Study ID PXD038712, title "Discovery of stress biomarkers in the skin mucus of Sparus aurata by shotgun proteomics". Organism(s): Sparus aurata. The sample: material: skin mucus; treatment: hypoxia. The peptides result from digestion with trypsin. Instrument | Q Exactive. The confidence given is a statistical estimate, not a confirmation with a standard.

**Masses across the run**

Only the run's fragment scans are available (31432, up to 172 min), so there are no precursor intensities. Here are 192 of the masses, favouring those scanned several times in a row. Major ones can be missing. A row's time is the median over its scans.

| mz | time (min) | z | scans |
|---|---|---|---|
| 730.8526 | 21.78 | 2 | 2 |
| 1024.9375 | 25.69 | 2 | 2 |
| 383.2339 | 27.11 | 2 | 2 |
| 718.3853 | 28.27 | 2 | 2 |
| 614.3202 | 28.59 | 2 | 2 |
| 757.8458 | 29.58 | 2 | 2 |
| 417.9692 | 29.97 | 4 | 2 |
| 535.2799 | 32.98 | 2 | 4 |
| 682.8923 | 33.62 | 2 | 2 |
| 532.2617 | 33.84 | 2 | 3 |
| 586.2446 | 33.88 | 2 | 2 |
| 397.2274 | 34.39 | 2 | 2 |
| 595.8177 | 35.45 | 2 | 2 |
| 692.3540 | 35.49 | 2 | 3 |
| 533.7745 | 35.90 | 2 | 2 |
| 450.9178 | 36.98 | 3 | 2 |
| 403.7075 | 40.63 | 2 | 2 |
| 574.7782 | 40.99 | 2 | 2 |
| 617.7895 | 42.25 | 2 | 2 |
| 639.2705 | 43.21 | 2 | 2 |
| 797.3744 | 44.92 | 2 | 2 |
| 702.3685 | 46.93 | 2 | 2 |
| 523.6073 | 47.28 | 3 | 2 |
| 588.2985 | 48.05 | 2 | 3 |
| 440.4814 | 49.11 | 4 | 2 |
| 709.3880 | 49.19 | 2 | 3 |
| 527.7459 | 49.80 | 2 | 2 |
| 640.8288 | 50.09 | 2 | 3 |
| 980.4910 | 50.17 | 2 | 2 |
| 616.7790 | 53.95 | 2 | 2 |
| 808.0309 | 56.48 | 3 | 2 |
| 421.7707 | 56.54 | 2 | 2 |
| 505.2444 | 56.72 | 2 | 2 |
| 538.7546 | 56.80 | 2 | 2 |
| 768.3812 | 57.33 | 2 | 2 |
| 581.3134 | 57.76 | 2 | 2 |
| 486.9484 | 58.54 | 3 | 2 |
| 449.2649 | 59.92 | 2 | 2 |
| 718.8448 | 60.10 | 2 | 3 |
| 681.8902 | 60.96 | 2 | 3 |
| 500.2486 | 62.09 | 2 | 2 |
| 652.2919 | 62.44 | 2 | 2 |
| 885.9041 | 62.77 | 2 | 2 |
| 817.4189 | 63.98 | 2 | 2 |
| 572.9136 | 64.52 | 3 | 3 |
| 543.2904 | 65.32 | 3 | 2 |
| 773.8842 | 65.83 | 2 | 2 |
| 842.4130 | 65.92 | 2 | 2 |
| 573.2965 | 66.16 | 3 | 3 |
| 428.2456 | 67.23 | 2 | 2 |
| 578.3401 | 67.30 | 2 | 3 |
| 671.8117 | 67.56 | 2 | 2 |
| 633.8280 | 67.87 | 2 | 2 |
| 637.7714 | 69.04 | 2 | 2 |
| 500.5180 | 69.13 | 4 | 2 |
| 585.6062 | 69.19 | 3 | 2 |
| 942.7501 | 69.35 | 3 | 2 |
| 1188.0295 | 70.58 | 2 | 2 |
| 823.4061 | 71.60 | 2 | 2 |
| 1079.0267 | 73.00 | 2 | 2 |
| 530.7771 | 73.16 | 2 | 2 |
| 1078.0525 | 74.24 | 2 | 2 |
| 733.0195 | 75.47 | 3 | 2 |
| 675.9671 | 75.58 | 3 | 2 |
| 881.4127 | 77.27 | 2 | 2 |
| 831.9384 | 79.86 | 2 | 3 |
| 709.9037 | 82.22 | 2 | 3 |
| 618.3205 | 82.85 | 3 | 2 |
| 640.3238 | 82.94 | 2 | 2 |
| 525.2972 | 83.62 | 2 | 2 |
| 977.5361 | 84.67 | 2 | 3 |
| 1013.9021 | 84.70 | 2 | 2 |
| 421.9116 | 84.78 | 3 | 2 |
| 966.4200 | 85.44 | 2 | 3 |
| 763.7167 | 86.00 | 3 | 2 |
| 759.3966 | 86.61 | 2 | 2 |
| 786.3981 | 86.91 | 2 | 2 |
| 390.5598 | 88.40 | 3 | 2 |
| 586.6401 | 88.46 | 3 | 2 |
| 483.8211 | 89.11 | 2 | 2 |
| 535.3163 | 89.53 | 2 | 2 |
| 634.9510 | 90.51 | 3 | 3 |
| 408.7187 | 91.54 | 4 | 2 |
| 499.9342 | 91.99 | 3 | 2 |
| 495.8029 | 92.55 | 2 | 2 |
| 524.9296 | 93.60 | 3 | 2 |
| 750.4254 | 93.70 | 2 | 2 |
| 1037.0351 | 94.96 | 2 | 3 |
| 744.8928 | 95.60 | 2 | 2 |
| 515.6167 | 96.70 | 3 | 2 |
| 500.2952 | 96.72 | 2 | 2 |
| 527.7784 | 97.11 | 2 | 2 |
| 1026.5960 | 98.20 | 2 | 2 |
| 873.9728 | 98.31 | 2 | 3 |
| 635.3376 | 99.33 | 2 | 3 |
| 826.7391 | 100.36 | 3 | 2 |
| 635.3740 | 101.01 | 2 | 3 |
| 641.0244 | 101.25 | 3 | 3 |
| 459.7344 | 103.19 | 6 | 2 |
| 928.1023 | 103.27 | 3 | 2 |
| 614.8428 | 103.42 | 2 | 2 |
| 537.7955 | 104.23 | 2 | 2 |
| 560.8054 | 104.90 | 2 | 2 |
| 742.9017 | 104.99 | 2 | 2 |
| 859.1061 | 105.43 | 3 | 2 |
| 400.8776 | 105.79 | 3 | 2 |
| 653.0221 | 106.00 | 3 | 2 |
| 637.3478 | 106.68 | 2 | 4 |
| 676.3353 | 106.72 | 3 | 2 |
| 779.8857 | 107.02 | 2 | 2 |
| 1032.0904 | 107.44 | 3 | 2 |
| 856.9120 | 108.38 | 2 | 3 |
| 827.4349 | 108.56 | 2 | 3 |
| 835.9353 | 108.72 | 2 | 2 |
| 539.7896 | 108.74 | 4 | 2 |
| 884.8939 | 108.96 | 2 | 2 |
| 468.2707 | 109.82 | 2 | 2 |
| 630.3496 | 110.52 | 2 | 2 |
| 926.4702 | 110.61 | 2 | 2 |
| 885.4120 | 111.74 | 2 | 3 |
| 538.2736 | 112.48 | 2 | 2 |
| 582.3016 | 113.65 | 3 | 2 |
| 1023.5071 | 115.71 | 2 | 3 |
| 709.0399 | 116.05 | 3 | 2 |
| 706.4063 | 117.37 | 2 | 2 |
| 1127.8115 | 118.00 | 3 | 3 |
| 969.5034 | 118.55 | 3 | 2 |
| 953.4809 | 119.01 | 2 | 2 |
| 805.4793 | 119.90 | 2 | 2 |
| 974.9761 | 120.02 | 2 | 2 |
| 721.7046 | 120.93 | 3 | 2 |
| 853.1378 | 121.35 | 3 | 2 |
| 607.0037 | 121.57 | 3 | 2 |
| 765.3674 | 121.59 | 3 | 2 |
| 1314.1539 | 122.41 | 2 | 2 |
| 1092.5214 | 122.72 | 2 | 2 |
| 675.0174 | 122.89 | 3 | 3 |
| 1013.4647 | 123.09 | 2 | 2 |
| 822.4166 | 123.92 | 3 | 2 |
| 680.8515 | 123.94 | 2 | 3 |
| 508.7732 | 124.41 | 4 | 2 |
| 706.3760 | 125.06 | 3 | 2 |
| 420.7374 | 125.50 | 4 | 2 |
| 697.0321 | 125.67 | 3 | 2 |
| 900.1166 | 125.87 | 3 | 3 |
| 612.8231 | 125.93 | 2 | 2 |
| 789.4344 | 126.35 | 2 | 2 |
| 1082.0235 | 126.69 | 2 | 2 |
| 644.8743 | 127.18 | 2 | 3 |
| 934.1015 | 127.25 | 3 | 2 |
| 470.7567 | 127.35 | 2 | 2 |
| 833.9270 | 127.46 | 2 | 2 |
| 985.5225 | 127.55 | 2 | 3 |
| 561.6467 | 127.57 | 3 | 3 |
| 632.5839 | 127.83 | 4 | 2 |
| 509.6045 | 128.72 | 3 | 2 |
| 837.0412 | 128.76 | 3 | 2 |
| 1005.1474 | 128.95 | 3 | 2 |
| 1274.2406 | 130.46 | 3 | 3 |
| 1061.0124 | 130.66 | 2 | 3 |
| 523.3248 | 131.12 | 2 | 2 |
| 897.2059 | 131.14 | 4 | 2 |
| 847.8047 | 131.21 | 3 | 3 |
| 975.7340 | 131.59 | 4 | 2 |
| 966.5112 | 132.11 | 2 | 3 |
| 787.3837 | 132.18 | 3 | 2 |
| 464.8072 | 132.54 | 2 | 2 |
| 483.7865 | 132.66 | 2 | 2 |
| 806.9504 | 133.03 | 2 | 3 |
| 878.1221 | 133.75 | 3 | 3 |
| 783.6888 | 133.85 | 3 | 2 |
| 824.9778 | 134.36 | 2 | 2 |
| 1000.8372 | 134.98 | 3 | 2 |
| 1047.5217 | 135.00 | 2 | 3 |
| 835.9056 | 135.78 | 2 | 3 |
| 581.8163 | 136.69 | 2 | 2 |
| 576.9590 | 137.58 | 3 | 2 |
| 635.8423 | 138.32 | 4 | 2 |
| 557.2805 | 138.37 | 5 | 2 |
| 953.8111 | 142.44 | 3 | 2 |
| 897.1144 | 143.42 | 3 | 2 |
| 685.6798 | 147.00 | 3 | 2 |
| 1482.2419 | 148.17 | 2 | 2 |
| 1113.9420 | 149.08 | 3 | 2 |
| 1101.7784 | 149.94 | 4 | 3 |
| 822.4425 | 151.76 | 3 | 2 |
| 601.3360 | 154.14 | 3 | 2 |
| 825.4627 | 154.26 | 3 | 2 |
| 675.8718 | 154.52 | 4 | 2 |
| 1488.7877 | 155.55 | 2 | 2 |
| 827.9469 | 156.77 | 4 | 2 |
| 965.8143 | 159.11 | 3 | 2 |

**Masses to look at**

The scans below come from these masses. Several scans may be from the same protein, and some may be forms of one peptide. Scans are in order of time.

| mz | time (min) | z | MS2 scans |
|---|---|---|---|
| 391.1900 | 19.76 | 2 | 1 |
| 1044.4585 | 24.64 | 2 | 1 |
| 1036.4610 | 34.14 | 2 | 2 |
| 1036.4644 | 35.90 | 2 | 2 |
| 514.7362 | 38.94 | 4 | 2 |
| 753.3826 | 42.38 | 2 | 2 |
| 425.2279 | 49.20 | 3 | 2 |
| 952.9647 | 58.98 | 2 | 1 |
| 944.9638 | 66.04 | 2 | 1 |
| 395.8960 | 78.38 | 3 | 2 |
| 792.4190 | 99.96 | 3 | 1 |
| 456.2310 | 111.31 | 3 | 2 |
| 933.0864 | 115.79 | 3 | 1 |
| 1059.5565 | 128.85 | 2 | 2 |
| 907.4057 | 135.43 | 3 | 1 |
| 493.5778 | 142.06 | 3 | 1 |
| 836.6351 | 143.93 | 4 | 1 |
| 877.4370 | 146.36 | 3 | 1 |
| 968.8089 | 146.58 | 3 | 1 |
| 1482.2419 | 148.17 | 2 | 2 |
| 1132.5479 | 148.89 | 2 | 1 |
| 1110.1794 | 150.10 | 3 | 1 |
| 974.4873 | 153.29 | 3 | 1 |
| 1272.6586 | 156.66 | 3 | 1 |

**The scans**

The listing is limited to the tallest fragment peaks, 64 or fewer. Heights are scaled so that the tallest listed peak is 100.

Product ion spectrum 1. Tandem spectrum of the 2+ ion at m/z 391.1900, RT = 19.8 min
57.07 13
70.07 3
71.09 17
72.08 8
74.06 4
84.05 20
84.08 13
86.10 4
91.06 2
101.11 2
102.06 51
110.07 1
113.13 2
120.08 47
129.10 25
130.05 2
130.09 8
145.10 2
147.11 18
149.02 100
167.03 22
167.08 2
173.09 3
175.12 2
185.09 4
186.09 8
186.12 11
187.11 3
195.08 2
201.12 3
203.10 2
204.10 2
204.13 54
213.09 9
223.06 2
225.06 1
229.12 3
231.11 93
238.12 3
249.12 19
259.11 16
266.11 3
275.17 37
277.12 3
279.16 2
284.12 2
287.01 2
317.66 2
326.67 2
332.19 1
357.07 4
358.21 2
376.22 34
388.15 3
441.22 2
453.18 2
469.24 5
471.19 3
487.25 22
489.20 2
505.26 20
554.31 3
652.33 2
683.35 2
Ions assigned: [(147.11, "y1"), (204.13, "y2"), (275.17, "y3"), (376.22, "y4"), (505.26, "y5"), (652.33, "y6"), (326.67, "y6^2"), (277.12, "b2"), (129.10, "y1-H2O"), (130.09, "y1-NH3"), (186.12, "y2-H2O"), (187.11, "y2-NH3"), (358.21, "y4-H2O"), (487.25, "y5-H2O"), (317.66, "y6-H2O^2"), (259.11, "b2-H2O"), (388.15, "b3-H2O"), (489.20, "b4-H2O"), (102.06, "a1"), (249.12, "a2"), (145.10, "int(TA-CO)"), (173.09, "int(TA)"), (74.06, "Imm-T"), (84.05, "Imm-E-H2O"), (84.08, "Imm-K-NH3"), (101.11, "Imm-K"), (120.08, "Imm-F")]
First choice: EFETAGK
Confidence in the match: 0.99
Other possibilities: none

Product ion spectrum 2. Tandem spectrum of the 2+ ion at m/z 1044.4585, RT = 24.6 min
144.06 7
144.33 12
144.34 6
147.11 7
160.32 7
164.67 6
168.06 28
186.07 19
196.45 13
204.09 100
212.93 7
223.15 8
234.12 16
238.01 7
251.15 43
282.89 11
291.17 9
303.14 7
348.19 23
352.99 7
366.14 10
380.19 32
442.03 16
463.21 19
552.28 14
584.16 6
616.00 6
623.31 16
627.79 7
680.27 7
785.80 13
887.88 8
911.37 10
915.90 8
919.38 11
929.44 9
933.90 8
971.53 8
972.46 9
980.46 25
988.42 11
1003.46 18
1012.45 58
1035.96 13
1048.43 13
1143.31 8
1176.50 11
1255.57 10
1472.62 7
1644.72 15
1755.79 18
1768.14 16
Ions assigned: [(147.11, "y1"), (291.17, "y3"), (348.19, "y4"), (463.21, "y5"), (911.37, "y9"), (1048.43, "y10"), (1176.50, "y11"), (919.38, "y18^2"), (251.15, "b2"), (380.19, "b3"), (552.28, "b5"), (623.31, "b6"), (1644.72, "y17-CH4SO"), (933.90, "b18-H2O^2"), (223.15, "a2"), (1012.45, "parent-CH4SO^2")]
First choice: LHETAAM(ox)AAQHSM(ox)VDDGSGK
Confidence in the match: 0.99
Other possibilities: none

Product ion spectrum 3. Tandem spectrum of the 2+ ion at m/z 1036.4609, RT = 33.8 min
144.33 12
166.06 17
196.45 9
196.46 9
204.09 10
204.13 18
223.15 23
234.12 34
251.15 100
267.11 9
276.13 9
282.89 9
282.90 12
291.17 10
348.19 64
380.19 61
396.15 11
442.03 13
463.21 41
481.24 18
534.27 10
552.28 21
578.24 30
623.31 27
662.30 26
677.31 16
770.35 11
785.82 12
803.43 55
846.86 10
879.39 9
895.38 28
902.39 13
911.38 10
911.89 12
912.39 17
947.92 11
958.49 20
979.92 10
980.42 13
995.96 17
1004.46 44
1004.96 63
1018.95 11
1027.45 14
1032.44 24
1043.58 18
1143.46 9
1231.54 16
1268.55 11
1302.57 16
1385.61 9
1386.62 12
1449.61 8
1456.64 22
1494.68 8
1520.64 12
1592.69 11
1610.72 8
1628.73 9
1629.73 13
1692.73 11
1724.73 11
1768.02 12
Against scan 2, the neutral mass is about 16.00 Da lighter. The peaks in common include that scan's b2, b3, b5, b6, y3, y4 and y5. Moved by the same mass, divided by the ion's charge: scan 2's y9 to 895.38, y10 to 1032.44, y18^2 to 911.38.
Ions assigned: [(204.13, "y2"), (291.17, "y3"), (348.19, "y4"), (463.21, "y5"), (578.24, "y6"), (677.31, "y7"), (895.38, "y9"), (1032.44, "y10"), (1231.54, "y12"), (1302.57, "y13"), (1449.61, "y14"), (1520.64, "y15"), (1692.73, "y17"), (846.86, "y17^2"), (911.38, "y18^2"), (979.92, "y19^2"), (251.15, "b2"), (380.19, "b3"), (481.24, "b4"), (552.28, "b5"), (623.31, "b6"), (770.35, "b7"), (1494.68, "b14"), (1724.73, "b16"), (1143.46, "y11-NH3"), (1385.61, "y14-CH4SO"), (1456.64, "y15-CH4SO"), (1628.73, "y17-CH4SO"), (879.39, "y18-CH4SO^2"), (902.39, "y18-H2O^2"), (947.92, "y19-CH4SO^2"), (534.27, "b5-H2O"), (1592.69, "b15-NH3"), (223.15, "a2"), (1004.46, "parent-CH4SO^2"), (1027.45, "parent-H2O^2"), (267.11, "int(HE)"), (911.89, "y18^2 M+1"), (912.39, "y18^2 M+2"), (980.42, "y19^2 M+1"), (1004.96, "parent-CH4SO^2 M+1"), (1386.62, "y14-CH4SO M+1"), (1629.73, "y17-CH4SO M+1")]
First choice: LHETAAM(ox)AAQHSMVDDGSGK
Confidence in the match: 0.99
Other possibilities: none

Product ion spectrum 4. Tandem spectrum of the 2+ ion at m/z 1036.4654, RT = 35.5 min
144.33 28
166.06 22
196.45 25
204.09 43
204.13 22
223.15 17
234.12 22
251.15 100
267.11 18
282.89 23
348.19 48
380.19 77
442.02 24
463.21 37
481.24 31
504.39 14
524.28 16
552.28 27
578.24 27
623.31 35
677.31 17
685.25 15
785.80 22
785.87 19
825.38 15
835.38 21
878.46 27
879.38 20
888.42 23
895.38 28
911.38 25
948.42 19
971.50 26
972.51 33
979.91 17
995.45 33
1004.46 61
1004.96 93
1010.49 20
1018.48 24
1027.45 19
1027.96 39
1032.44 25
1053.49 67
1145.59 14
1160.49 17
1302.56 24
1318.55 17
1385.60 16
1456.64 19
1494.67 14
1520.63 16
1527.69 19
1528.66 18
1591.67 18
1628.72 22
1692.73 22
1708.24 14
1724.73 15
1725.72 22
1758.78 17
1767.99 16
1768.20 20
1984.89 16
The same precursor as scan 3, but 2 min later. Shared peaks include that scan's y7, y9, y10, y13, y15, y17, y18^2 and y19^2.
Ions assigned: [(204.13, "y2"), (348.19, "y4"), (463.21, "y5"), (578.24, "y6"), (677.31, "y7"), (895.38, "y9"), (1032.44, "y10"), (1160.49, "y11"), (1302.56, "y13"), (1520.63, "y15"), (1591.67, "y16"), (1692.73, "y17"), (911.38, "y18^2"), (979.91, "y19^2"), (251.15, "b2"), (380.19, "b3"), (481.24, "b4"), (552.28, "b5"), (623.31, "b6"), (1494.67, "b14"), (1724.73, "b16"), (1385.60, "y14-CH4SO"), (1456.64, "y15-CH4SO"), (1628.72, "y17-CH4SO"), (879.38, "y18-CH4SO^2"), (223.15, "a2"), (524.28, "a5"), (1004.46, "parent-CH4SO^2"), (1027.45, "parent-H2O^2"), (1027.96, "parent-NH3^2"), (267.11, "int(HE)"), (1004.96, "parent-CH4SO^2 M+1")]
First choice: LHETAAM(ox)AAQHSMVDDGSGK
Confidence in the match: 0.99
Other possibilities: none

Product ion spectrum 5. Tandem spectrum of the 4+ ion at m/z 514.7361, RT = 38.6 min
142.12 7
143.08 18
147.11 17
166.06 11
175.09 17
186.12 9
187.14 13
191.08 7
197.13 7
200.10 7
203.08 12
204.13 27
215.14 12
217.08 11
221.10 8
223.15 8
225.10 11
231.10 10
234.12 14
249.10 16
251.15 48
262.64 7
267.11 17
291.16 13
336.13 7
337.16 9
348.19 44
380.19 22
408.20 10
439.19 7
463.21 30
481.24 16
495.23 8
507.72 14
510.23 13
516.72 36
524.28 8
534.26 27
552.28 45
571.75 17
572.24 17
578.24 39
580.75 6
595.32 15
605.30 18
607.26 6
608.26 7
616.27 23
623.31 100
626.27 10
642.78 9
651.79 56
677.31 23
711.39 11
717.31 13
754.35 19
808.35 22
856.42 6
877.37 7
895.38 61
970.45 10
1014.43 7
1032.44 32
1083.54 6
Relative to scan 3, the neutral mass is about 15.99 Da lighter. The peaks in common include that scan's y2, y3, y4, y5, y6, y7, y9 and y10. Moved by the same mass: that scan's b7 to 754.35.
Ions assigned: [(147.11, "y1"), (204.13, "y2"), (291.16, "y3"), (348.19, "y4"), (463.21, "y5"), (578.24, "y6"), (677.31, "y7"), (808.35, "y8"), (895.38, "y9"), (1032.44, "y10"), (516.72, "y10^2"), (580.75, "y11^2"), (616.27, "y12^2"), (651.79, "y13^2"), (717.31, "y14^2"), (251.15, "b2"), (380.19, "b3"), (481.24, "b4"), (552.28, "b5"), (623.31, "b6"), (754.35, "b7"), (186.12, "y2-H2O"), (877.37, "y9-H2O"), (1014.43, "y10-H2O"), (507.72, "y10-H2O^2"), (571.75, "y11-H2O^2"), (572.24, "y11-NH3^2"), (607.26, "y12-H2O^2"), (642.78, "y13-H2O^2"), (534.26, "b5-H2O"), (605.30, "b6-H2O"), (223.15, "a2"), (524.28, "a5"), (595.32, "a6"), (510.23, "parent-H2O^4"), (143.08, "int(AA)"), (175.09, "int(AM-CO)"), (200.10, "int(AQ)"), (203.08, "int(AM)"), (225.10, "int(HS)"), (231.10, "int(ET)"), (249.10, "int(HE-H2O)"), (267.11, "int(HE)"), (337.16, "int(AQH)"), (408.20, "int(AAQH)"), (439.19, "int(HETA)")]
First choice: LHETAAMAAQHSMVDDGSGK
Confidence in the match: 0.99
Other possibilities: none

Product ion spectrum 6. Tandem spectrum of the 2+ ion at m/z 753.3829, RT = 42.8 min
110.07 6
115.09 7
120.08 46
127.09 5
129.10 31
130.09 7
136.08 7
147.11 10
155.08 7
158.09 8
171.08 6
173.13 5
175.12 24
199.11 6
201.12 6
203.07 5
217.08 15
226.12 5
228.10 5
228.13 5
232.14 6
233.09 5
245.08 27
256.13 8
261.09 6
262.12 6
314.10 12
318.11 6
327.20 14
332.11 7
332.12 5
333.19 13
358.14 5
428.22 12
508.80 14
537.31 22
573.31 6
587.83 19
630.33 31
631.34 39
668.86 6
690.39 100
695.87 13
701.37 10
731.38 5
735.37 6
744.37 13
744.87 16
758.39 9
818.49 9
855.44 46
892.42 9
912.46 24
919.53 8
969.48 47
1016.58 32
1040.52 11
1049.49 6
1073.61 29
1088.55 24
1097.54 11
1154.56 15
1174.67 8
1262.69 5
Ions assigned: [(175.12, "y1"), (232.14, "y2"), (333.19, "y3"), (690.39, "y6"), (818.49, "y7"), (919.53, "y8"), (1016.58, "y9"), (508.80, "y9^2"), (1073.61, "y10"), (537.31, "y10^2"), (587.83, "y11^2"), (631.34, "y12^2"), (695.87, "y13^2"), (245.08, "b2"), (332.11, "b3"), (158.09, "y1-NH3"), (314.10, "b3-H2O"), (217.08, "a2"), (744.37, "parent-H2O^2"), (127.09, "int(GP-CO)"), (155.08, "int(GP)"), (199.11, "int(PT)"), (256.13, "int(TGP)"), (327.20, "int(PTK)"), (120.08, "Imm-F"), (744.87, "parent-H2O^2 M+1")]
First choice: DESTGPTKPFITGR
Confidence in the match: 0.99
Other possibilities: none

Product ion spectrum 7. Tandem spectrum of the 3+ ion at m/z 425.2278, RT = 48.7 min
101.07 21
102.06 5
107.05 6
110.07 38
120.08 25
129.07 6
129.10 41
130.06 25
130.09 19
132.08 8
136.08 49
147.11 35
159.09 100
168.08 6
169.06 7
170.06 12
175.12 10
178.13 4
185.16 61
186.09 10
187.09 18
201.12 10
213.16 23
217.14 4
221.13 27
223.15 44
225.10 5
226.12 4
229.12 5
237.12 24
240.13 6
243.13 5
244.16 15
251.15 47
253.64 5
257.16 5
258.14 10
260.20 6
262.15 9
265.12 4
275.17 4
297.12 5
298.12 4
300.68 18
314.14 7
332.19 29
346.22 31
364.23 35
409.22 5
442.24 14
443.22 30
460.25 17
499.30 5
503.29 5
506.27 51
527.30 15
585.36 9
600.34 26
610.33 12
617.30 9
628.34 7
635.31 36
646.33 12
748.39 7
Ions assigned: [(147.11, "y1"), (275.17, "y2"), (332.19, "y3"), (460.25, "y4"), (646.33, "y5"), (251.15, "b2"), (364.23, "b3"), (527.30, "b4"), (628.34, "b5"), (129.10, "y1-H2O"), (130.09, "y1-NH3"), (257.16, "y2-H2O"), (258.14, "y2-NH3"), (442.24, "y4-H2O"), (443.22, "y4-NH3"), (346.22, "b3-H2O"), (610.33, "b5-H2O"), (223.15, "a2"), (499.30, "a4"), (600.34, "a5"), (186.09, "int(QG)"), (237.12, "int(YT-CO)"), (265.12, "int(YT)"), (314.14, "int(QGQ)"), (101.07, "Imm-Q"), (110.07, "Imm-H"), (136.08, "Imm-Y"), (159.09, "Imm-W")]
First choice: HIIYTWQGQK
Confidence in the match: 0.99
Other possibilities: none

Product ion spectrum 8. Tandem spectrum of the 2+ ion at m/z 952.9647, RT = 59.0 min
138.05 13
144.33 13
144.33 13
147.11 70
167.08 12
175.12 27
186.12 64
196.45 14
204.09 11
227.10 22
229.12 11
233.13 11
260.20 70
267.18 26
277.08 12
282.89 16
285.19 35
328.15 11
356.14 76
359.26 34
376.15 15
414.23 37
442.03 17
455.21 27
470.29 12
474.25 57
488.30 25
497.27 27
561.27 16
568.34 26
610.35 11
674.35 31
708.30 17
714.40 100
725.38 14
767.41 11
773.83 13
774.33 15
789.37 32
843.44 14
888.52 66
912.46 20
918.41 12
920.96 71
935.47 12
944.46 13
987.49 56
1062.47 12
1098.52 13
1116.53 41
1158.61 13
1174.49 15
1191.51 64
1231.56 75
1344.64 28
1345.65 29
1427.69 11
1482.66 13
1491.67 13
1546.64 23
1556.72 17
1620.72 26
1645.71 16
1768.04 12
Ions assigned: [(147.11, "y1"), (260.20, "y2"), (359.26, "y3"), (488.30, "y4"), (714.40, "y6"), (843.44, "y7"), (987.49, "y9"), (1116.53, "y10"), (1231.56, "y11"), (1344.64, "y12"), (1491.67, "y13"), (1620.72, "y14"), (186.12, "b2"), (285.19, "b3"), (414.23, "b4"), (561.27, "b5"), (674.35, "b6"), (789.37, "b7"), (918.41, "b8"), (1062.47, "b10"), (1191.51, "b11"), (1546.64, "b14"), (773.83, "b14^2"), (1645.71, "b15"), (470.29, "y4-H2O"), (912.46, "y8-H2O"), (1098.52, "y10-H2O"), (1427.69, "y13-CH4SO"), (1556.72, "y14-CH4SO"), (267.18, "b3-H2O"), (497.27, "b5-CH4SO"), (610.35, "b6-CH4SO"), (725.38, "b7-CH4SO"), (1174.49, "b11-NH3"), (1482.66, "b14-CH4SO"), (920.96, "parent-CH4SO^2"), (227.10, "int(EP)"), (229.12, "int(VE)"), (277.08, "int(EM(ox))"), (356.14, "int(EPE)"), (376.15, "int(VEM(ox))"), (455.21, "int(PEEV)"), (774.33, "b14^2 M+1"), (1345.65, "y12 M+1")]
First choice: GKVEM(ox)IDEGSEPEEVIK
Confidence in the match: 0.99
Other possibilities: none

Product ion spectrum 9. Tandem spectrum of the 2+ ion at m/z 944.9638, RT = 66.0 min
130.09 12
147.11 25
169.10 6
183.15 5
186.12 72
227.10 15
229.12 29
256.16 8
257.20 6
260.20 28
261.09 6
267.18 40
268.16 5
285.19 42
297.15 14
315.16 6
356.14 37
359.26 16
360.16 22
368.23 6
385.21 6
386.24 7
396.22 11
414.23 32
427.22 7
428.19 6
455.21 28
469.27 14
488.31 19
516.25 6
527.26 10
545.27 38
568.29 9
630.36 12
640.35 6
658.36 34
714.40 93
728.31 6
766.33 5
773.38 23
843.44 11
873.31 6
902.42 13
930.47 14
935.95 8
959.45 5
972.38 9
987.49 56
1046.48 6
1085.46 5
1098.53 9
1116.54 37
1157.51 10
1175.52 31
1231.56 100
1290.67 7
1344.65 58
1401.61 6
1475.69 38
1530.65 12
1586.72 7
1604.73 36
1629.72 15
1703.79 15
Relative to scan 8, the neutral mass is about 16.00 Da lighter. The peaks in common include scan 8's y3, y4, y6, y7, y9, y10, y11 and y12. Shifted by that mass: scan 8's b5 to 545.27, b6 to 658.36, b7 to 773.38, b8 to 902.42, b10 to 1046.48.
Ions assigned: [(147.11, "y1"), (260.20, "y2"), (359.26, "y3"), (488.31, "y4"), (714.40, "y6"), (843.44, "y7"), (930.47, "y8"), (987.49, "y9"), (1116.54, "y10"), (1231.56, "y11"), (1344.65, "y12"), (1475.69, "y13"), (1604.73, "y14"), (1703.79, "y15"), (186.12, "b2"), (285.19, "b3"), (414.23, "b4"), (545.27, "b5"), (658.36, "b6"), (773.38, "b7"), (902.42, "b8"), (959.45, "b9"), (1046.48, "b10"), (1175.52, "b11"), (1401.61, "b13"), (1530.65, "b14"), (1629.72, "b15"), (130.09, "y1-NH3"), (1098.53, "y10-H2O"), (1586.72, "y14-H2O"), (169.10, "b2-NH3"), (267.18, "b3-H2O"), (268.16, "b3-NH3"), (396.22, "b4-H2O"), (527.26, "b5-H2O"), (640.35, "b6-H2O"), (1157.51, "b11-H2O"), (257.20, "a3"), (386.24, "a4"), (630.36, "a6"), (935.95, "parent-H2O^2"), (227.10, "int(EP)"), (229.12, "int(VE)"), (261.09, "int(EM)"), (356.14, "int(EPE)"), (360.16, "int(VEM)"), (455.21, "int(PEEV)"), (568.29, "int(PEEVI)")]
First choice: GKVEMIDEGSEPEEVIK
Confidence in the match: 0.99
Other possibilities: none

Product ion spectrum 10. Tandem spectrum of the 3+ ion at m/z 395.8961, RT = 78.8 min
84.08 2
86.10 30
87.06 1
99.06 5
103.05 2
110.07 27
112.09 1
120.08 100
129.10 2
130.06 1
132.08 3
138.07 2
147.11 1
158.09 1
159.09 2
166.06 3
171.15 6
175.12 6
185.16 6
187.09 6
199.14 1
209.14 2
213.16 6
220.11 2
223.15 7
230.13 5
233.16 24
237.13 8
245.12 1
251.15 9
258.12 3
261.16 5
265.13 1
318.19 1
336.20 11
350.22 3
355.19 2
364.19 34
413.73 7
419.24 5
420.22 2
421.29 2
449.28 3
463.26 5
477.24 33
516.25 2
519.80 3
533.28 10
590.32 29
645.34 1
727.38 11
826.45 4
Ions assigned: [(175.12, "y1"), (420.22, "y4"), (477.24, "y5"), (590.32, "y6"), (727.38, "y7"), (364.19, "y7^2"), (826.45, "y8"), (413.73, "y8^2"), (463.26, "y9^2"), (519.80, "y10^2"), (261.16, "b2"), (158.09, "y1-NH3"), (245.12, "y2-NH3"), (355.19, "y7-H2O^2"), (233.16, "a2"), (171.15, "int(VV-CO)"), (185.16, "int(LV-CO)"), (199.14, "int(VV)"), (209.14, "int(VH-CO)"), (213.16, "int(LV)"), (223.15, "int(HL-CO)"), (237.13, "int(VH)"), (251.15, "int(HL)"), (336.20, "int(VVH)"), (350.22, "int(VHL)"), (449.28, "int(LVVH)"), (86.10, "Imm-L/I"), (110.07, "Imm-H"), (112.09, "Imm-R-NH3"), (120.08, "Imm-F")]
First choice: FLVVHLGGTSR
Confidence in the match: 0.99
Other possibilities: none

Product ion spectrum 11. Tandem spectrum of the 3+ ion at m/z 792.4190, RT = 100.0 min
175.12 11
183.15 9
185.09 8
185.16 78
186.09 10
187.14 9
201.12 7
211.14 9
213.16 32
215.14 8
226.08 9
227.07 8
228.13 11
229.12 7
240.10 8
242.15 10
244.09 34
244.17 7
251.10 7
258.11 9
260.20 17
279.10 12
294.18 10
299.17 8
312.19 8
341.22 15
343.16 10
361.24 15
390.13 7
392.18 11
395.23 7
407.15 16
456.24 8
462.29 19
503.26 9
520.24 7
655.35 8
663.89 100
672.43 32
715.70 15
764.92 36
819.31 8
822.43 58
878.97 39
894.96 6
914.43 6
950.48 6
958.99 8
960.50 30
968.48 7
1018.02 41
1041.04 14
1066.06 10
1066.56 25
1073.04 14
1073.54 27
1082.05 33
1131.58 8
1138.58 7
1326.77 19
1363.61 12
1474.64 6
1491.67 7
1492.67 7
Ions assigned: [(260.20, "y2"), (361.24, "y3"), (462.29, "y4"), (672.43, "y6"), (1326.77, "y13"), (663.89, "y13^2"), (764.92, "y15^2"), (822.43, "y16^2"), (878.97, "y17^2"), (960.50, "y18^2"), (1018.02, "y19^2"), (1082.05, "y20^2"), (1131.58, "y21^2"), (213.16, "b2"), (341.22, "b3"), (456.24, "b4"), (1073.04, "y20-H2O^2"), (1073.54, "y20-NH3^2"), (185.16, "a2"), (183.15, "int(IP-CO)"), (185.09, "int(PS)"), (187.14, "int(IT-CO)"), (201.12, "int(LD-CO)"), (211.14, "int(IP)"), (215.14, "int(IT)"), (228.13, "int(VQ)"), (229.12, "int(LD)"), (244.09, "int(QD)"), (251.10, "int(DY-CO)"), (279.10, "int(DY)"), (294.18, "int(PIT-H2O)"), (312.19, "int(PIT)"), (343.16, "int(VQD)"), (392.18, "int(DYL)"), (407.15, "int(QDY)"), (520.24, "int(QDYL)")]
First choice: IVQDYLDSDPSGRSGIPITTIK
Confidence in the match: 0.99
Other possibilities: none

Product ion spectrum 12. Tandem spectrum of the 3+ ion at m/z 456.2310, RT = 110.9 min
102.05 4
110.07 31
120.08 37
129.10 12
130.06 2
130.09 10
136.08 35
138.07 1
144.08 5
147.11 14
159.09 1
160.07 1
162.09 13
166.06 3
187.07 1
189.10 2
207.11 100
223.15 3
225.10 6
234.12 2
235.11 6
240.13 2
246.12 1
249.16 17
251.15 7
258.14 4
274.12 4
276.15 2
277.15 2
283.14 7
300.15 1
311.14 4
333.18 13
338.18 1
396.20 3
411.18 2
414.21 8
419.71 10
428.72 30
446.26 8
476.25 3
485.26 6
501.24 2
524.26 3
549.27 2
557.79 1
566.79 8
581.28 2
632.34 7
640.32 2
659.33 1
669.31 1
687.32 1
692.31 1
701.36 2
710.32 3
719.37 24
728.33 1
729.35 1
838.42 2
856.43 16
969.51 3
Ions assigned: [(147.11, "y1"), (276.15, "y2"), (333.18, "y3"), (446.26, "y4"), (632.34, "y5"), (719.37, "y6"), (856.43, "y7"), (428.72, "y7^2"), (969.51, "y8"), (485.26, "y8^2"), (566.79, "y9^2"), (640.32, "y10^2"), (235.11, "b2"), (129.10, "y1-H2O"), (130.09, "y1-NH3"), (258.14, "y2-H2O"), (701.36, "y6-H2O"), (838.42, "y7-H2O"), (419.71, "y7-H2O^2"), (476.25, "y8-H2O^2"), (557.79, "y9-H2O^2"), (207.11, "a2"), (187.07, "int(GE)"), (223.15, "int(LH-CO)"), (225.10, "int(HS)"), (246.12, "int(SW-CO)"), (249.16, "int(YL-CO)"), (251.15, "int(LH)"), (274.12, "int(SW)"), (277.15, "int(YL)"), (283.14, "int(FY-CO)"), (300.15, "int(LGE)"), (311.14, "int(FY)"), (338.18, "int(LHS)"), (411.18, "int(HSW)"), (414.21, "int(YLH)"), (501.24, "int(YLHS)"), (524.26, "int(LHSW)"), (102.05, "Imm-E"), (110.07, "Imm-H"), (120.08, "Imm-F"), (136.08, "Imm-Y"), (159.09, "Imm-W")]
First choice: SFYLHSWLGEK
Confidence in the match: 0.99
Other possibilities: none

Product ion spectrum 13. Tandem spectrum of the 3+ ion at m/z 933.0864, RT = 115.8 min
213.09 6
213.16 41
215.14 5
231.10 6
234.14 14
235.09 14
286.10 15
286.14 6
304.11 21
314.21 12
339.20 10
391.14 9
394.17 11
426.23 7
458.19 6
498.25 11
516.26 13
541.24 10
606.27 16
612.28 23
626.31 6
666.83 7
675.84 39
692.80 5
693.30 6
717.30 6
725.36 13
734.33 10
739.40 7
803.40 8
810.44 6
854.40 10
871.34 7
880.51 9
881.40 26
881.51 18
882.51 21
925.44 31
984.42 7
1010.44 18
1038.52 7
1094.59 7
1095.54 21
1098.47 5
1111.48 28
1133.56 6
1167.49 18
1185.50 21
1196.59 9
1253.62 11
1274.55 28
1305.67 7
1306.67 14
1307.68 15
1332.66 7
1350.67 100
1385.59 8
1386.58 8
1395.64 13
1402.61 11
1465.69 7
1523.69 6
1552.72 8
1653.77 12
Ions assigned: [(234.14, "y2"), (606.27, "y5"), (734.33, "y6"), (881.40, "y7"), (1010.44, "y8"), (1111.48, "y9"), (1274.55, "y10"), (1402.61, "y11"), (391.14, "b3"), (871.34, "b7"), (984.42, "b8"), (1098.47, "b10"), (1185.50, "b11"), (1395.64, "b13"), (1523.69, "b14"), (717.30, "y6-NH3"), (1385.59, "y11-NH3"), (692.80, "y11-H2O^2"), (1167.49, "b11-H2O"), (235.09, "a2"), (339.20, "int(PIQ)"), (426.23, "int(SPIQ)"), (693.30, "y11-H2O^2 M+1"), (1386.58, "y11-NH3 M+1")]
First choice: MMQLDDHLGGSPIQYTEFQNEESK
Confidence in the match: 0.99
Other possibilities: none

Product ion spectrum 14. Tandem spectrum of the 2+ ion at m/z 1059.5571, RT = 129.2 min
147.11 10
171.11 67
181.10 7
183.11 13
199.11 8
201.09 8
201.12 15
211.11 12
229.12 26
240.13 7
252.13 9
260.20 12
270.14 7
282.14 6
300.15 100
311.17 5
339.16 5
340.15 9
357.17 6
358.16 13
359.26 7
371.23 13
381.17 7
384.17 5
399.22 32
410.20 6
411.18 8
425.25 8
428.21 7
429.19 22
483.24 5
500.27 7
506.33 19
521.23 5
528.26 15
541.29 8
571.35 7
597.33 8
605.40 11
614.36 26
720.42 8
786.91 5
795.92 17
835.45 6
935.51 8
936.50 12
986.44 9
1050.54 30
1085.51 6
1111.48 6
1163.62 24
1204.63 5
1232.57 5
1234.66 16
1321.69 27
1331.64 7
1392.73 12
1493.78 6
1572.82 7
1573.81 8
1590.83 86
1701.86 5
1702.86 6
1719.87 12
Ions assigned: [(147.11, "y1"), (260.20, "y2"), (359.26, "y3"), (506.33, "y4"), (605.40, "y5"), (720.42, "y6"), (835.45, "y7"), (936.50, "y8"), (1050.54, "y9"), (1163.62, "y10"), (1234.66, "y11"), (1321.69, "y12"), (1392.73, "y13"), (1493.78, "y14"), (1590.83, "y15"), (795.92, "y15^2"), (1719.87, "y16"), (171.11, "b2"), (300.15, "b3"), (399.22, "b4"), (528.26, "b5"), (1572.82, "y15-H2O"), (1573.81, "y15-NH3"), (786.91, "y15-H2O^2"), (1701.86, "y16-H2O"), (282.14, "b3-H2O"), (371.23, "a4"), (500.27, "a5"), (181.10, "int(PT-H2O)"), (199.11, "int(PT)"), (201.12, "int(VE-CO)"), (211.11, "int(VE-H2O)"), (229.12, "int(VE)"), (252.13, "int(PTA-H2O)"), (270.14, "int(PTA)"), (340.15, "int(EVE-H2O)"), (357.17, "int(PTAS)"), (358.16, "int(EVE)"), (428.21, "int(PTASA)"), (541.29, "int(PTASAL)"), (1702.86, "y16-H2O M+1")]
First choice: AVEVEPTASALNTN(deam)DVFVLK
Confidence in the match: 0.90
Other possibilities: AVEVEPTASALN(deam)TNDVFVLK (0.05)
These differ only in where the modification sits.

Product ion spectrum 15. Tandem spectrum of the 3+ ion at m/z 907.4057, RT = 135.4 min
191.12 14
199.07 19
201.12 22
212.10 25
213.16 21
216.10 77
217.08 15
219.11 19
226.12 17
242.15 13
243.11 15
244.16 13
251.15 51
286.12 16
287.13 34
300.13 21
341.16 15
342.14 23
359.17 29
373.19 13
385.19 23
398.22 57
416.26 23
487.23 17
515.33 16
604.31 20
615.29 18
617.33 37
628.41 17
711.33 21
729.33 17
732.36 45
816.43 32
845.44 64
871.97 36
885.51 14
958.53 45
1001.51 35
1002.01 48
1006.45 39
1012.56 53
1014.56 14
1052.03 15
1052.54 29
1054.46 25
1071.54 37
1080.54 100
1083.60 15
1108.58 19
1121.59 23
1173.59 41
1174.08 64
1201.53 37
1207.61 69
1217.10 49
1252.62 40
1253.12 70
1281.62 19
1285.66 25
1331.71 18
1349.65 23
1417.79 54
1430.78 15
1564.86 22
Ions assigned: [(617.33, "y6"), (732.36, "y7"), (845.44, "y8"), (958.53, "y9"), (1121.59, "y10"), (1281.62, "y11"), (212.10, "b2"), (359.17, "b3"), (487.23, "b4"), (615.29, "b5"), (729.33, "b6"), (341.16, "b3-H2O"), (342.14, "b3-NH3"), (373.19, "int(PFQ)")]
First choice: NPFQQNM(ox)LSM(ox)SEC(cam)YILDNGGNKK
Confidence in the match: 0.99
Other possibilities: none

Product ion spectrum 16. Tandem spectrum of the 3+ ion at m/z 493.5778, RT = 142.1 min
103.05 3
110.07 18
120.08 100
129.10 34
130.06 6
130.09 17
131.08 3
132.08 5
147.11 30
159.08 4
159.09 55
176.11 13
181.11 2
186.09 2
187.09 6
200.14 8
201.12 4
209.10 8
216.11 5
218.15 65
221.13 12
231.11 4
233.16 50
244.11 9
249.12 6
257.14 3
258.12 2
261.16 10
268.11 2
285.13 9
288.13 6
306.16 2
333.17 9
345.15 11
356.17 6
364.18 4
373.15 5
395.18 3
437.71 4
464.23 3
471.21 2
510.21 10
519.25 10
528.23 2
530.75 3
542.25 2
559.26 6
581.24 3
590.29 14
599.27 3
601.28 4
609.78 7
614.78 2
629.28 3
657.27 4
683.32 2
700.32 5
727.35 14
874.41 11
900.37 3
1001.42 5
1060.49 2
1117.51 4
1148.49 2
Ions assigned: [(147.11, "y1"), (218.15, "y2"), (333.17, "y3"), (519.25, "y4"), (590.29, "y5"), (727.35, "y6"), (364.18, "y6^2"), (874.41, "y7"), (437.71, "y7^2"), (1060.49, "y8"), (530.75, "y8^2"), (1117.51, "y9"), (559.26, "y9^2"), (609.78, "y10^2"), (683.32, "y11^2"), (261.16, "b2"), (129.10, "y1-H2O"), (130.09, "y1-NH3"), (200.14, "y2-H2O"), (201.12, "y2-NH3"), (233.16, "a2"), (131.08, "int(TG-CO)"), (159.08, "int(TG)"), (181.11, "int(HA-CO)"), (209.10, "int(HA)"), (216.11, "int(GW-CO)"), (221.13, "int(FT-CO)"), (231.11, "int(FT-H2O)"), (244.11, "int(GW)"), (249.12, "int(FT)"), (257.14, "int(FH-CO)"), (258.12, "int(AW)"), (285.13, "int(FH)"), (345.15, "int(TGW)"), (356.17, "int(FHA)"), (373.15, "int(AWD)"), (395.18, "int(HAW)"), (471.21, "int(WFH)"), (510.21, "int(HAWD)"), (528.23, "int(GWFH)"), (542.25, "int(WFHA)"), (110.07, "Imm-H"), (120.08, "Imm-F"), (159.09, "Imm-W")]
First choice: IFTGWFHAWDAK
Confidence in the match: 0.99
Other possibilities: none

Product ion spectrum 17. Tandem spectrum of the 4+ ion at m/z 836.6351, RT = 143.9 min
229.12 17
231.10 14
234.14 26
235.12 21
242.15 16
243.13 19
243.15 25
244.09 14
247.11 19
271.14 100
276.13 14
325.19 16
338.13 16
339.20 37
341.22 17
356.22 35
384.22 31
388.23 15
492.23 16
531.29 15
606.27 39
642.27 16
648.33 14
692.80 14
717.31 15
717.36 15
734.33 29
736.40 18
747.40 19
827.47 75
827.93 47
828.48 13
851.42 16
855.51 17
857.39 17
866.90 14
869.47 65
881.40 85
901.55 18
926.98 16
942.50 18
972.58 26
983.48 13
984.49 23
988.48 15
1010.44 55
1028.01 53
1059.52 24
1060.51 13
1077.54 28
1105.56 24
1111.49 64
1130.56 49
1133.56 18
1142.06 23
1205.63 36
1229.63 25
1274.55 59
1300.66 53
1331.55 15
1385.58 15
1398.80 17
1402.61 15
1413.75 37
Compared with scan 13, the neutral mass is about 546.27 Da heavier. The peaks in common include scan 13's y2, y5, y6, y7, y8, y9, y10 and y11.
Ions assigned: [(234.14, "y2"), (492.23, "y4"), (606.27, "y5"), (734.33, "y6"), (881.40, "y7"), (1010.44, "y8"), (1111.49, "y9"), (1274.55, "y10"), (1402.61, "y11"), (271.14, "b4"), (384.22, "b5"), (531.29, "b6"), (717.31, "y6-NH3"), (1385.58, "y11-NH3"), (692.80, "y11-H2O^2"), (857.39, "b17-H2O^2"), (243.15, "a4"), (339.20, "int(PIQ)")]
First choice: GAAAIFMM(ox)QLDDHLGGSPIQYTEFQNEESK
Confidence in the match: 0.60
Other possibilities: GAAAIFM(ox)MQLDDHLGGSPIQYTEFQNEESK (0.30)
These differ only in where the modification sits.
Looks chimeric with: LLEVSDDPQVIAVAAHDIGEYVR/3 at m/z 837.10, with b3 356.22, y6 736.40, y7 851.42, y8 988.48, y9 1059.52, y10 1130.56, y11 1229.63, y12 1300.66, y13 1413.75

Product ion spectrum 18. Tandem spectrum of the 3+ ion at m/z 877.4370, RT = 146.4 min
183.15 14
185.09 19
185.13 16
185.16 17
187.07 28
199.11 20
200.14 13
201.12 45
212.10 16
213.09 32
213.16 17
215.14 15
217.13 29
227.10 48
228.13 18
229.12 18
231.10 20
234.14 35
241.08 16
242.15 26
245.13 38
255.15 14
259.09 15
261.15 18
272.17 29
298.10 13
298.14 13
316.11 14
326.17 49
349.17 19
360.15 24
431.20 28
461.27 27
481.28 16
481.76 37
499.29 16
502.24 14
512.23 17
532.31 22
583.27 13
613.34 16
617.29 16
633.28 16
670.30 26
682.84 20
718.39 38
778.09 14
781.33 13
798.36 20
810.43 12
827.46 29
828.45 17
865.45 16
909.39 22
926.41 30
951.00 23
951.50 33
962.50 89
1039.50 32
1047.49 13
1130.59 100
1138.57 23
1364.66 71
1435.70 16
Ions assigned: [(261.15, "y3"), (461.27, "y5"), (532.31, "y6"), (718.39, "y7"), (865.45, "y8"), (962.50, "y9"), (481.76, "y9^2"), (1130.59, "y11"), (201.12, "b2"), (499.29, "b6"), (481.28, "b6-H2O"), (810.43, "b9-H2O"), (228.13, "int(LGG)"), (298.10, "int(EEG-H2O)"), (298.14, "int(EPA)"), (316.11, "int(EEG)"), (431.20, "int(PFW)"), (502.24, "int(APFW)")]
First choice: SLLGGAVTEVEEGEEPAPFWASLGGK
Confidence in the match: 0.90
Other possibilities: none

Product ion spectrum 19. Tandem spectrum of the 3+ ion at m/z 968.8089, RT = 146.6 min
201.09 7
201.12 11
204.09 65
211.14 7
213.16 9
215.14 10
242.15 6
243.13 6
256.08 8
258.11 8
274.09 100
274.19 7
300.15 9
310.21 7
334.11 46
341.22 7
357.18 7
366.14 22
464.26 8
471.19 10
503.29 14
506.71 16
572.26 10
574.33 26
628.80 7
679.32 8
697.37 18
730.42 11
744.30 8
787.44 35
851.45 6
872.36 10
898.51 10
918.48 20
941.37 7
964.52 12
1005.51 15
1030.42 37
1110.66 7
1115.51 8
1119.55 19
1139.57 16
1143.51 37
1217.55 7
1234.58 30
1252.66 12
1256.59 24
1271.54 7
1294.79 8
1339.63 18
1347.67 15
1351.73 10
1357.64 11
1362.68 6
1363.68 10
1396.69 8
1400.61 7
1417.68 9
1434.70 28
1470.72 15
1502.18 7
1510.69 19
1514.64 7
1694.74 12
Ions assigned: [(274.19, "y2"), (503.29, "y4"), (574.33, "y5"), (730.42, "y7"), (787.44, "y8"), (918.48, "y9"), (1005.51, "y10"), (1119.55, "y11"), (1234.58, "y12"), (1347.67, "y13"), (1434.70, "y14"), (744.30, "b6"), (872.36, "b8"), (1030.42, "b10"), (1143.51, "b11"), (572.26, "b11^2"), (1256.59, "b12"), (628.80, "b12^2"), (1357.64, "b13"), (679.32, "b13^2"), (1470.72, "b14"), (1217.55, "y12-NH3"), (1417.68, "y14-NH3"), (964.52, "y19-H2O^2"), (941.37, "b9-H2O"), (471.19, "b9-H2O^2"), (506.71, "b10-H2O^2"), (1339.63, "b13-H2O"), (1115.51, "a11"), (201.12, "int(IS)"), (215.14, "int(LT)"), (242.15, "int(LGA)"), (243.13, "int(EL)"), (300.15, "int(ELG)")]
First choice: C(pyrocam)SRDELGASAILTISLDNSMGGVATQVR
Confidence in the match: 0.65
Other possibilities: none

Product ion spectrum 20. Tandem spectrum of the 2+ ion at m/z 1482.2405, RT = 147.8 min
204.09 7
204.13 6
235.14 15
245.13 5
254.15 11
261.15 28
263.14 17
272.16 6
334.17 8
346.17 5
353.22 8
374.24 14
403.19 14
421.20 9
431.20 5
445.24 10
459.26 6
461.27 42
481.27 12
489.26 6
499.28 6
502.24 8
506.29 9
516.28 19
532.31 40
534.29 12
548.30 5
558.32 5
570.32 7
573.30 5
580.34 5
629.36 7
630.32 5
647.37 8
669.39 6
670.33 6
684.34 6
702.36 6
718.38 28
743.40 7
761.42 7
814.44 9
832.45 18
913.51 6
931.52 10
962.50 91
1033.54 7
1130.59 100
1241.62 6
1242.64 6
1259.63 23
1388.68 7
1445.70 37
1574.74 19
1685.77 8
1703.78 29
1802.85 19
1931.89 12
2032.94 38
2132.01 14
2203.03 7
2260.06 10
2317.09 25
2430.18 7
Against scan 18, this peptide measures about 333.18 Da heavier. Shared peaks include scan 18's y3, y5, y6, y7, y9 and y11. Shifted by that mass: scan 18's b2 to 534.29 (b5 here), b6 to 832.45 (b9 here).
Ions assigned: [(204.13, "y2"), (261.15, "y3"), (374.24, "y4"), (461.27, "y5"), (532.31, "y6"), (718.38, "y7"), (962.50, "y9"), (1033.54, "y10"), (1130.59, "y11"), (1259.63, "y12"), (1388.68, "y13"), (1445.70, "y14"), (1574.74, "y15"), (1703.78, "y16"), (1802.85, "y17"), (1931.89, "y18"), (2032.94, "y19"), (2132.01, "y20"), (2203.03, "y21"), (2260.06, "y22"), (2317.09, "y23"), (2430.18, "y24"), (263.14, "b2"), (334.17, "b3"), (421.20, "b4"), (534.29, "b5"), (647.37, "b6"), (761.42, "b8"), (832.45, "b9"), (931.52, "b10"), (1241.62, "y12-H2O"), (1685.77, "y16-H2O"), (245.13, "b2-H2O"), (403.19, "b4-H2O"), (516.28, "b5-H2O"), (629.36, "b6-H2O"), (743.40, "b8-H2O"), (814.44, "b9-H2O"), (913.51, "b10-H2O"), (235.14, "a2"), (506.29, "a5"), (254.15, "int(ASL-H2O)"), (272.16, "int(ASL)"), (431.20, "int(PFW)"), (502.24, "int(APFW)"), (670.33, "int(PAPFWA)"), (702.36, "int(PFWASL)"), (1242.64, "y12-H2O M+1")]
First choice: YVASLLGGAVTEVEEGEEPAPFWASLGGK
Confidence in the match: 0.99
Other possibilities: none

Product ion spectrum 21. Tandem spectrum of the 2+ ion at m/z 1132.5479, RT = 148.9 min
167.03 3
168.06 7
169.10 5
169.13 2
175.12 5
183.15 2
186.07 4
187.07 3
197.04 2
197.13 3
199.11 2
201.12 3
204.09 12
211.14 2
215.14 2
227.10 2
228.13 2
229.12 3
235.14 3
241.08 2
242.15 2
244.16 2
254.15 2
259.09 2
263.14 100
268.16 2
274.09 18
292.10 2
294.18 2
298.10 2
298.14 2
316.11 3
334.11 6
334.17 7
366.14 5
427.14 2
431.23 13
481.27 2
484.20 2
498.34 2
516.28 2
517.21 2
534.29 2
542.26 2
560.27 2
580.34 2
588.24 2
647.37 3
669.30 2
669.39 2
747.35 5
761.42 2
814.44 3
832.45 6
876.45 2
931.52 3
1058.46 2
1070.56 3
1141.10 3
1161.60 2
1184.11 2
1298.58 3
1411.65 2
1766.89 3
Compared with scan 20, the neutral mass is about 699.39 Da lighter. Shared peaks include scan 20's b2, b3, b5, b6, b8, b9 and b10.
Ions assigned: [(431.23, "y4"), (560.27, "y5"), (263.14, "b2"), (334.17, "b3"), (534.29, "b5"), (647.37, "b6"), (761.42, "b8"), (832.45, "b9"), (931.52, "b10"), (1161.60, "b12"), (542.26, "y5-H2O"), (516.28, "b5-H2O"), (814.44, "b9-H2O"), (235.14, "a2"), (169.10, "int(PA)"), (187.07, "int(EG)"), (199.11, "int(EP-CO)"), (201.12, "int(SL)"), (227.10, "int(EP)"), (228.13, "int(LGG)"), (229.12, "int(EV)"), (241.08, "int(EE-H2O)"), (259.09, "int(EE)"), (298.10, "int(EEG-H2O)"), (298.14, "int(EPA)"), (316.11, "int(EEG)")]
First choice: YVASLLGGAVTEVEEGEEPAPF
Confidence in the match: 0.90
Other possibilities: none

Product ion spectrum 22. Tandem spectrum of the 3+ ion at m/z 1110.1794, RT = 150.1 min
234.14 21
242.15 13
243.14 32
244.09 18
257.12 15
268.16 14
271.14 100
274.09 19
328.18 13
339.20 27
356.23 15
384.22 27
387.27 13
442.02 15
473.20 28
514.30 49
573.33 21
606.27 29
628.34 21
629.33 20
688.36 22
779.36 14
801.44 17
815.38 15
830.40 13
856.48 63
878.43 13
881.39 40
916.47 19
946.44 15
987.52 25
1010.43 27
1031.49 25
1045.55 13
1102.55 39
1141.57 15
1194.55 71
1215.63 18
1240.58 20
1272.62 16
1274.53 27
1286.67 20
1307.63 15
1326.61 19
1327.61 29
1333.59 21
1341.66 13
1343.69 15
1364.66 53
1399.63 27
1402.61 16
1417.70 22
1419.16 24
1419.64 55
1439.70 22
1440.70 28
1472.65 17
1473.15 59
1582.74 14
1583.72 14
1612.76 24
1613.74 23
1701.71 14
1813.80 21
Ions assigned: [(234.14, "y2"), (606.27, "y5"), (881.39, "y7"), (1010.43, "y8"), (1274.53, "y10"), (1402.61, "y11"), (1813.80, "y16"), (1333.59, "y23^2"), (1472.65, "y25^2"), (271.14, "b4"), (384.22, "b5"), (243.14, "a4"), (356.23, "a5"), (339.20, "int(PIQ)"), (1473.15, "y25^2 M+1")]
First choice: GAAAIFMMQLDDHLGGSPIQYTEFQNEESK isolated at M+1
Confidence in the match: 0.80
Other possibilities: GAAAIFMMQ(deam)LDDHLGGSPIQYTEFQNEESK (0.05)
Deamidation and a 13C precursor both add about 1 Da.

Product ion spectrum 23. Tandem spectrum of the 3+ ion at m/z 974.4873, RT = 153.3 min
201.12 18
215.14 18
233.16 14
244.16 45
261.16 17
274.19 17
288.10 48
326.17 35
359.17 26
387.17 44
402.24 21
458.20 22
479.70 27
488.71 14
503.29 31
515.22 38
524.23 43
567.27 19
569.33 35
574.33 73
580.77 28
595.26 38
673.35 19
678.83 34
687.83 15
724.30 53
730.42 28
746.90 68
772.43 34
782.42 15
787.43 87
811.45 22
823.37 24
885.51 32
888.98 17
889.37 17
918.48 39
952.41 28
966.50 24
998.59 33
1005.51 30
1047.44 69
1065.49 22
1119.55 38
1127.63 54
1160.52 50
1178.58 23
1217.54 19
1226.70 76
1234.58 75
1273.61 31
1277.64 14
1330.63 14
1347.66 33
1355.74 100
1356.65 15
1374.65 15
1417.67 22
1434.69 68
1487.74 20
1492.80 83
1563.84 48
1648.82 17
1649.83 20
Ions assigned: [(274.19, "y2"), (402.24, "y3"), (503.29, "y4"), (574.33, "y5"), (730.42, "y7"), (787.43, "y8"), (918.48, "y9"), (1005.51, "y10"), (1119.55, "y11"), (1234.58, "y12"), (1347.66, "y13"), (1434.69, "y14"), (1648.82, "y16"), (889.37, "b8"), (488.71, "b9^2"), (1047.44, "b10"), (524.23, "b10^2"), (1160.52, "b11"), (580.77, "b11^2"), (1273.61, "b12"), (1374.65, "b13"), (687.83, "b13^2"), (1487.74, "b14"), (1217.54, "y12-NH3"), (1330.63, "y13-NH3"), (1417.67, "y14-NH3"), (479.70, "b9-H2O^2"), (515.22, "b10-H2O^2"), (1356.65, "b13-H2O"), (678.83, "b13-H2O^2"), (201.12, "int(IS)"), (215.14, "int(LT)"), (1649.83, "y16 M+1")]
First choice: C(cam)SRDELGASAILTISLDNSMGGVATQVR
Confidence in the match: 0.99
Other possibilities: none

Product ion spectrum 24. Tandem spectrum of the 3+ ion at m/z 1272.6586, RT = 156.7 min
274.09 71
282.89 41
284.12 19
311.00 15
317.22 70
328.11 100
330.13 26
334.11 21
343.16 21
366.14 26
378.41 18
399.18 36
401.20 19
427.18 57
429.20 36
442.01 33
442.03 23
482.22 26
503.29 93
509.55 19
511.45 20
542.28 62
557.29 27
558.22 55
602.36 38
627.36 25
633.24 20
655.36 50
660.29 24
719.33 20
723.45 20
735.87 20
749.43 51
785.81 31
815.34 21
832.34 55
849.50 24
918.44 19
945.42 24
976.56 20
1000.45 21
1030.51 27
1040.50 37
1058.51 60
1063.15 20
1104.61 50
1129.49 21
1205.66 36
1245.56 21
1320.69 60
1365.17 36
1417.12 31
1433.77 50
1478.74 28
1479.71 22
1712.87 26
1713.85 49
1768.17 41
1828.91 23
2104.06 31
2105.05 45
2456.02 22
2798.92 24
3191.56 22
Ions assigned: [(317.22, "y3"), (503.29, "y4"), (602.36, "y5"), (749.43, "y6"), (976.56, "y8"), (1104.61, "y10"), (1205.66, "y11"), (1320.69, "y12"), (1433.77, "y13"), (2104.06, "y19"), (655.36, "b6"), (1712.87, "b16"), (627.36, "a6"), (284.12, "int(PGE)"), (328.11, "int(PDD)"), (330.13, "int(AEE)"), (427.18, "int(PDDV)"), (429.20, "int(AEEV)"), (558.22, "int(PDDVM)"), (660.29, "int(PGEFTQ)"), (2105.05, "y19 M+1")]
First choice: LIAEEVPGEFTQGDLLPDDVMILDTGAQVFVWIGK
Confidence in the match: 0.90
Other possibilities: none

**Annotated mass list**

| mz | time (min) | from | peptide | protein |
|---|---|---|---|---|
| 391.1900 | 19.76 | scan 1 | EFETAGK | scinla |
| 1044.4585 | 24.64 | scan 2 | LHETAAM(ox)AAQHSM(ox)VDDGSGK | scinla |
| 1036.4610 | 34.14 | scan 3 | LHETAAM(ox)AAQHSMVDDGSGK | scinla |
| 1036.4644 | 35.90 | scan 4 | LHETAAM(ox)AAQHSMVDDGSGK | scinla |
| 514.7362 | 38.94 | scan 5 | LHETAAMAAQHSMVDDGSGK | scinla |
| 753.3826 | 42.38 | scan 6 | DESTGPTKPFITGR | scinla |
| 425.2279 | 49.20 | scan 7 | HIIYTWQGQK | scinla |
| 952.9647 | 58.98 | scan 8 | GKVEM(ox)IDEGSEPEEVIK | scinla |
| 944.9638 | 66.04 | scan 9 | GKVEMIDEGSEPEEVIK | scinla |
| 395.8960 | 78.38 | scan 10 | FLVVHLGGTSR | scinla |
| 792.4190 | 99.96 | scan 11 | IVQDYLDSDPSGRSGIPITTIK | scinla |
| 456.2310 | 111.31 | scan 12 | SFYLHSWLGEK | scinla |
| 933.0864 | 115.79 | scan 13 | MMQLDDHLGGSPIQYTEFQNEESK | scinla |
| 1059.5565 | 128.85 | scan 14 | AVEVEPTASALNTN(deam)DVFVLK (site uncertain) | scinla |
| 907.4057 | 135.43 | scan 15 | NPFQQNM(ox)LSM(ox)SEC(cam)YILDNGGNKK | scinla |
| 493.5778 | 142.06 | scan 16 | IFTGWFHAWDAK | scinla |
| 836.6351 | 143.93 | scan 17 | GAAAIFMM(ox)QLDDHLGGSPIQYTEFQNEESK (site uncertain) | scinla |
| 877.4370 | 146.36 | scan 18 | SLLGGAVTEVEEGEEPAPFWASLGGK | scinla |
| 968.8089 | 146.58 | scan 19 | C(pyrocam)SRDELGASAILTISLDNSMGGVATQVR (uncertain) | scinla, if the peptide is right |
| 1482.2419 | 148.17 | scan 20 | YVASLLGGAVTEVEEGEEPAPFWASLGGK | scinla |
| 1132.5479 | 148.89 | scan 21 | YVASLLGGAVTEVEEGEEPAPF | scinla |
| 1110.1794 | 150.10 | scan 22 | GAAAIFMMQLDDHLGGSPIQYTEFQNEESK isolated at M+1 (uncertain) | scinla |
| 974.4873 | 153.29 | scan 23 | C(cam)SRDELGASAILTISLDNSMGGVATQVR | scinla |
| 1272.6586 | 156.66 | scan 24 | LIAEEVPGEFTQGDLLPDDVMILDTGAQVFVWIGK | scinla |

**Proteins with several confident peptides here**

- Scans 1, 2, 3, 4, 5, 6, 7, 8, 9, 10, 11, 12, 13, 14, 15, 16, 17, 18, 20, 21, 22, 23 and 24: 18 peptides of Scinderin like a (scinla, A0A671V0U3). These scans cover residues 6-12, 52-62, 69-98, 199-215, 248-270, 328-341, 355-374, 416-453, 471-481, 506-525, 548-576, 604-638, 651-672 and 679-690 of its 716 residues. Scan 19 may belong here too.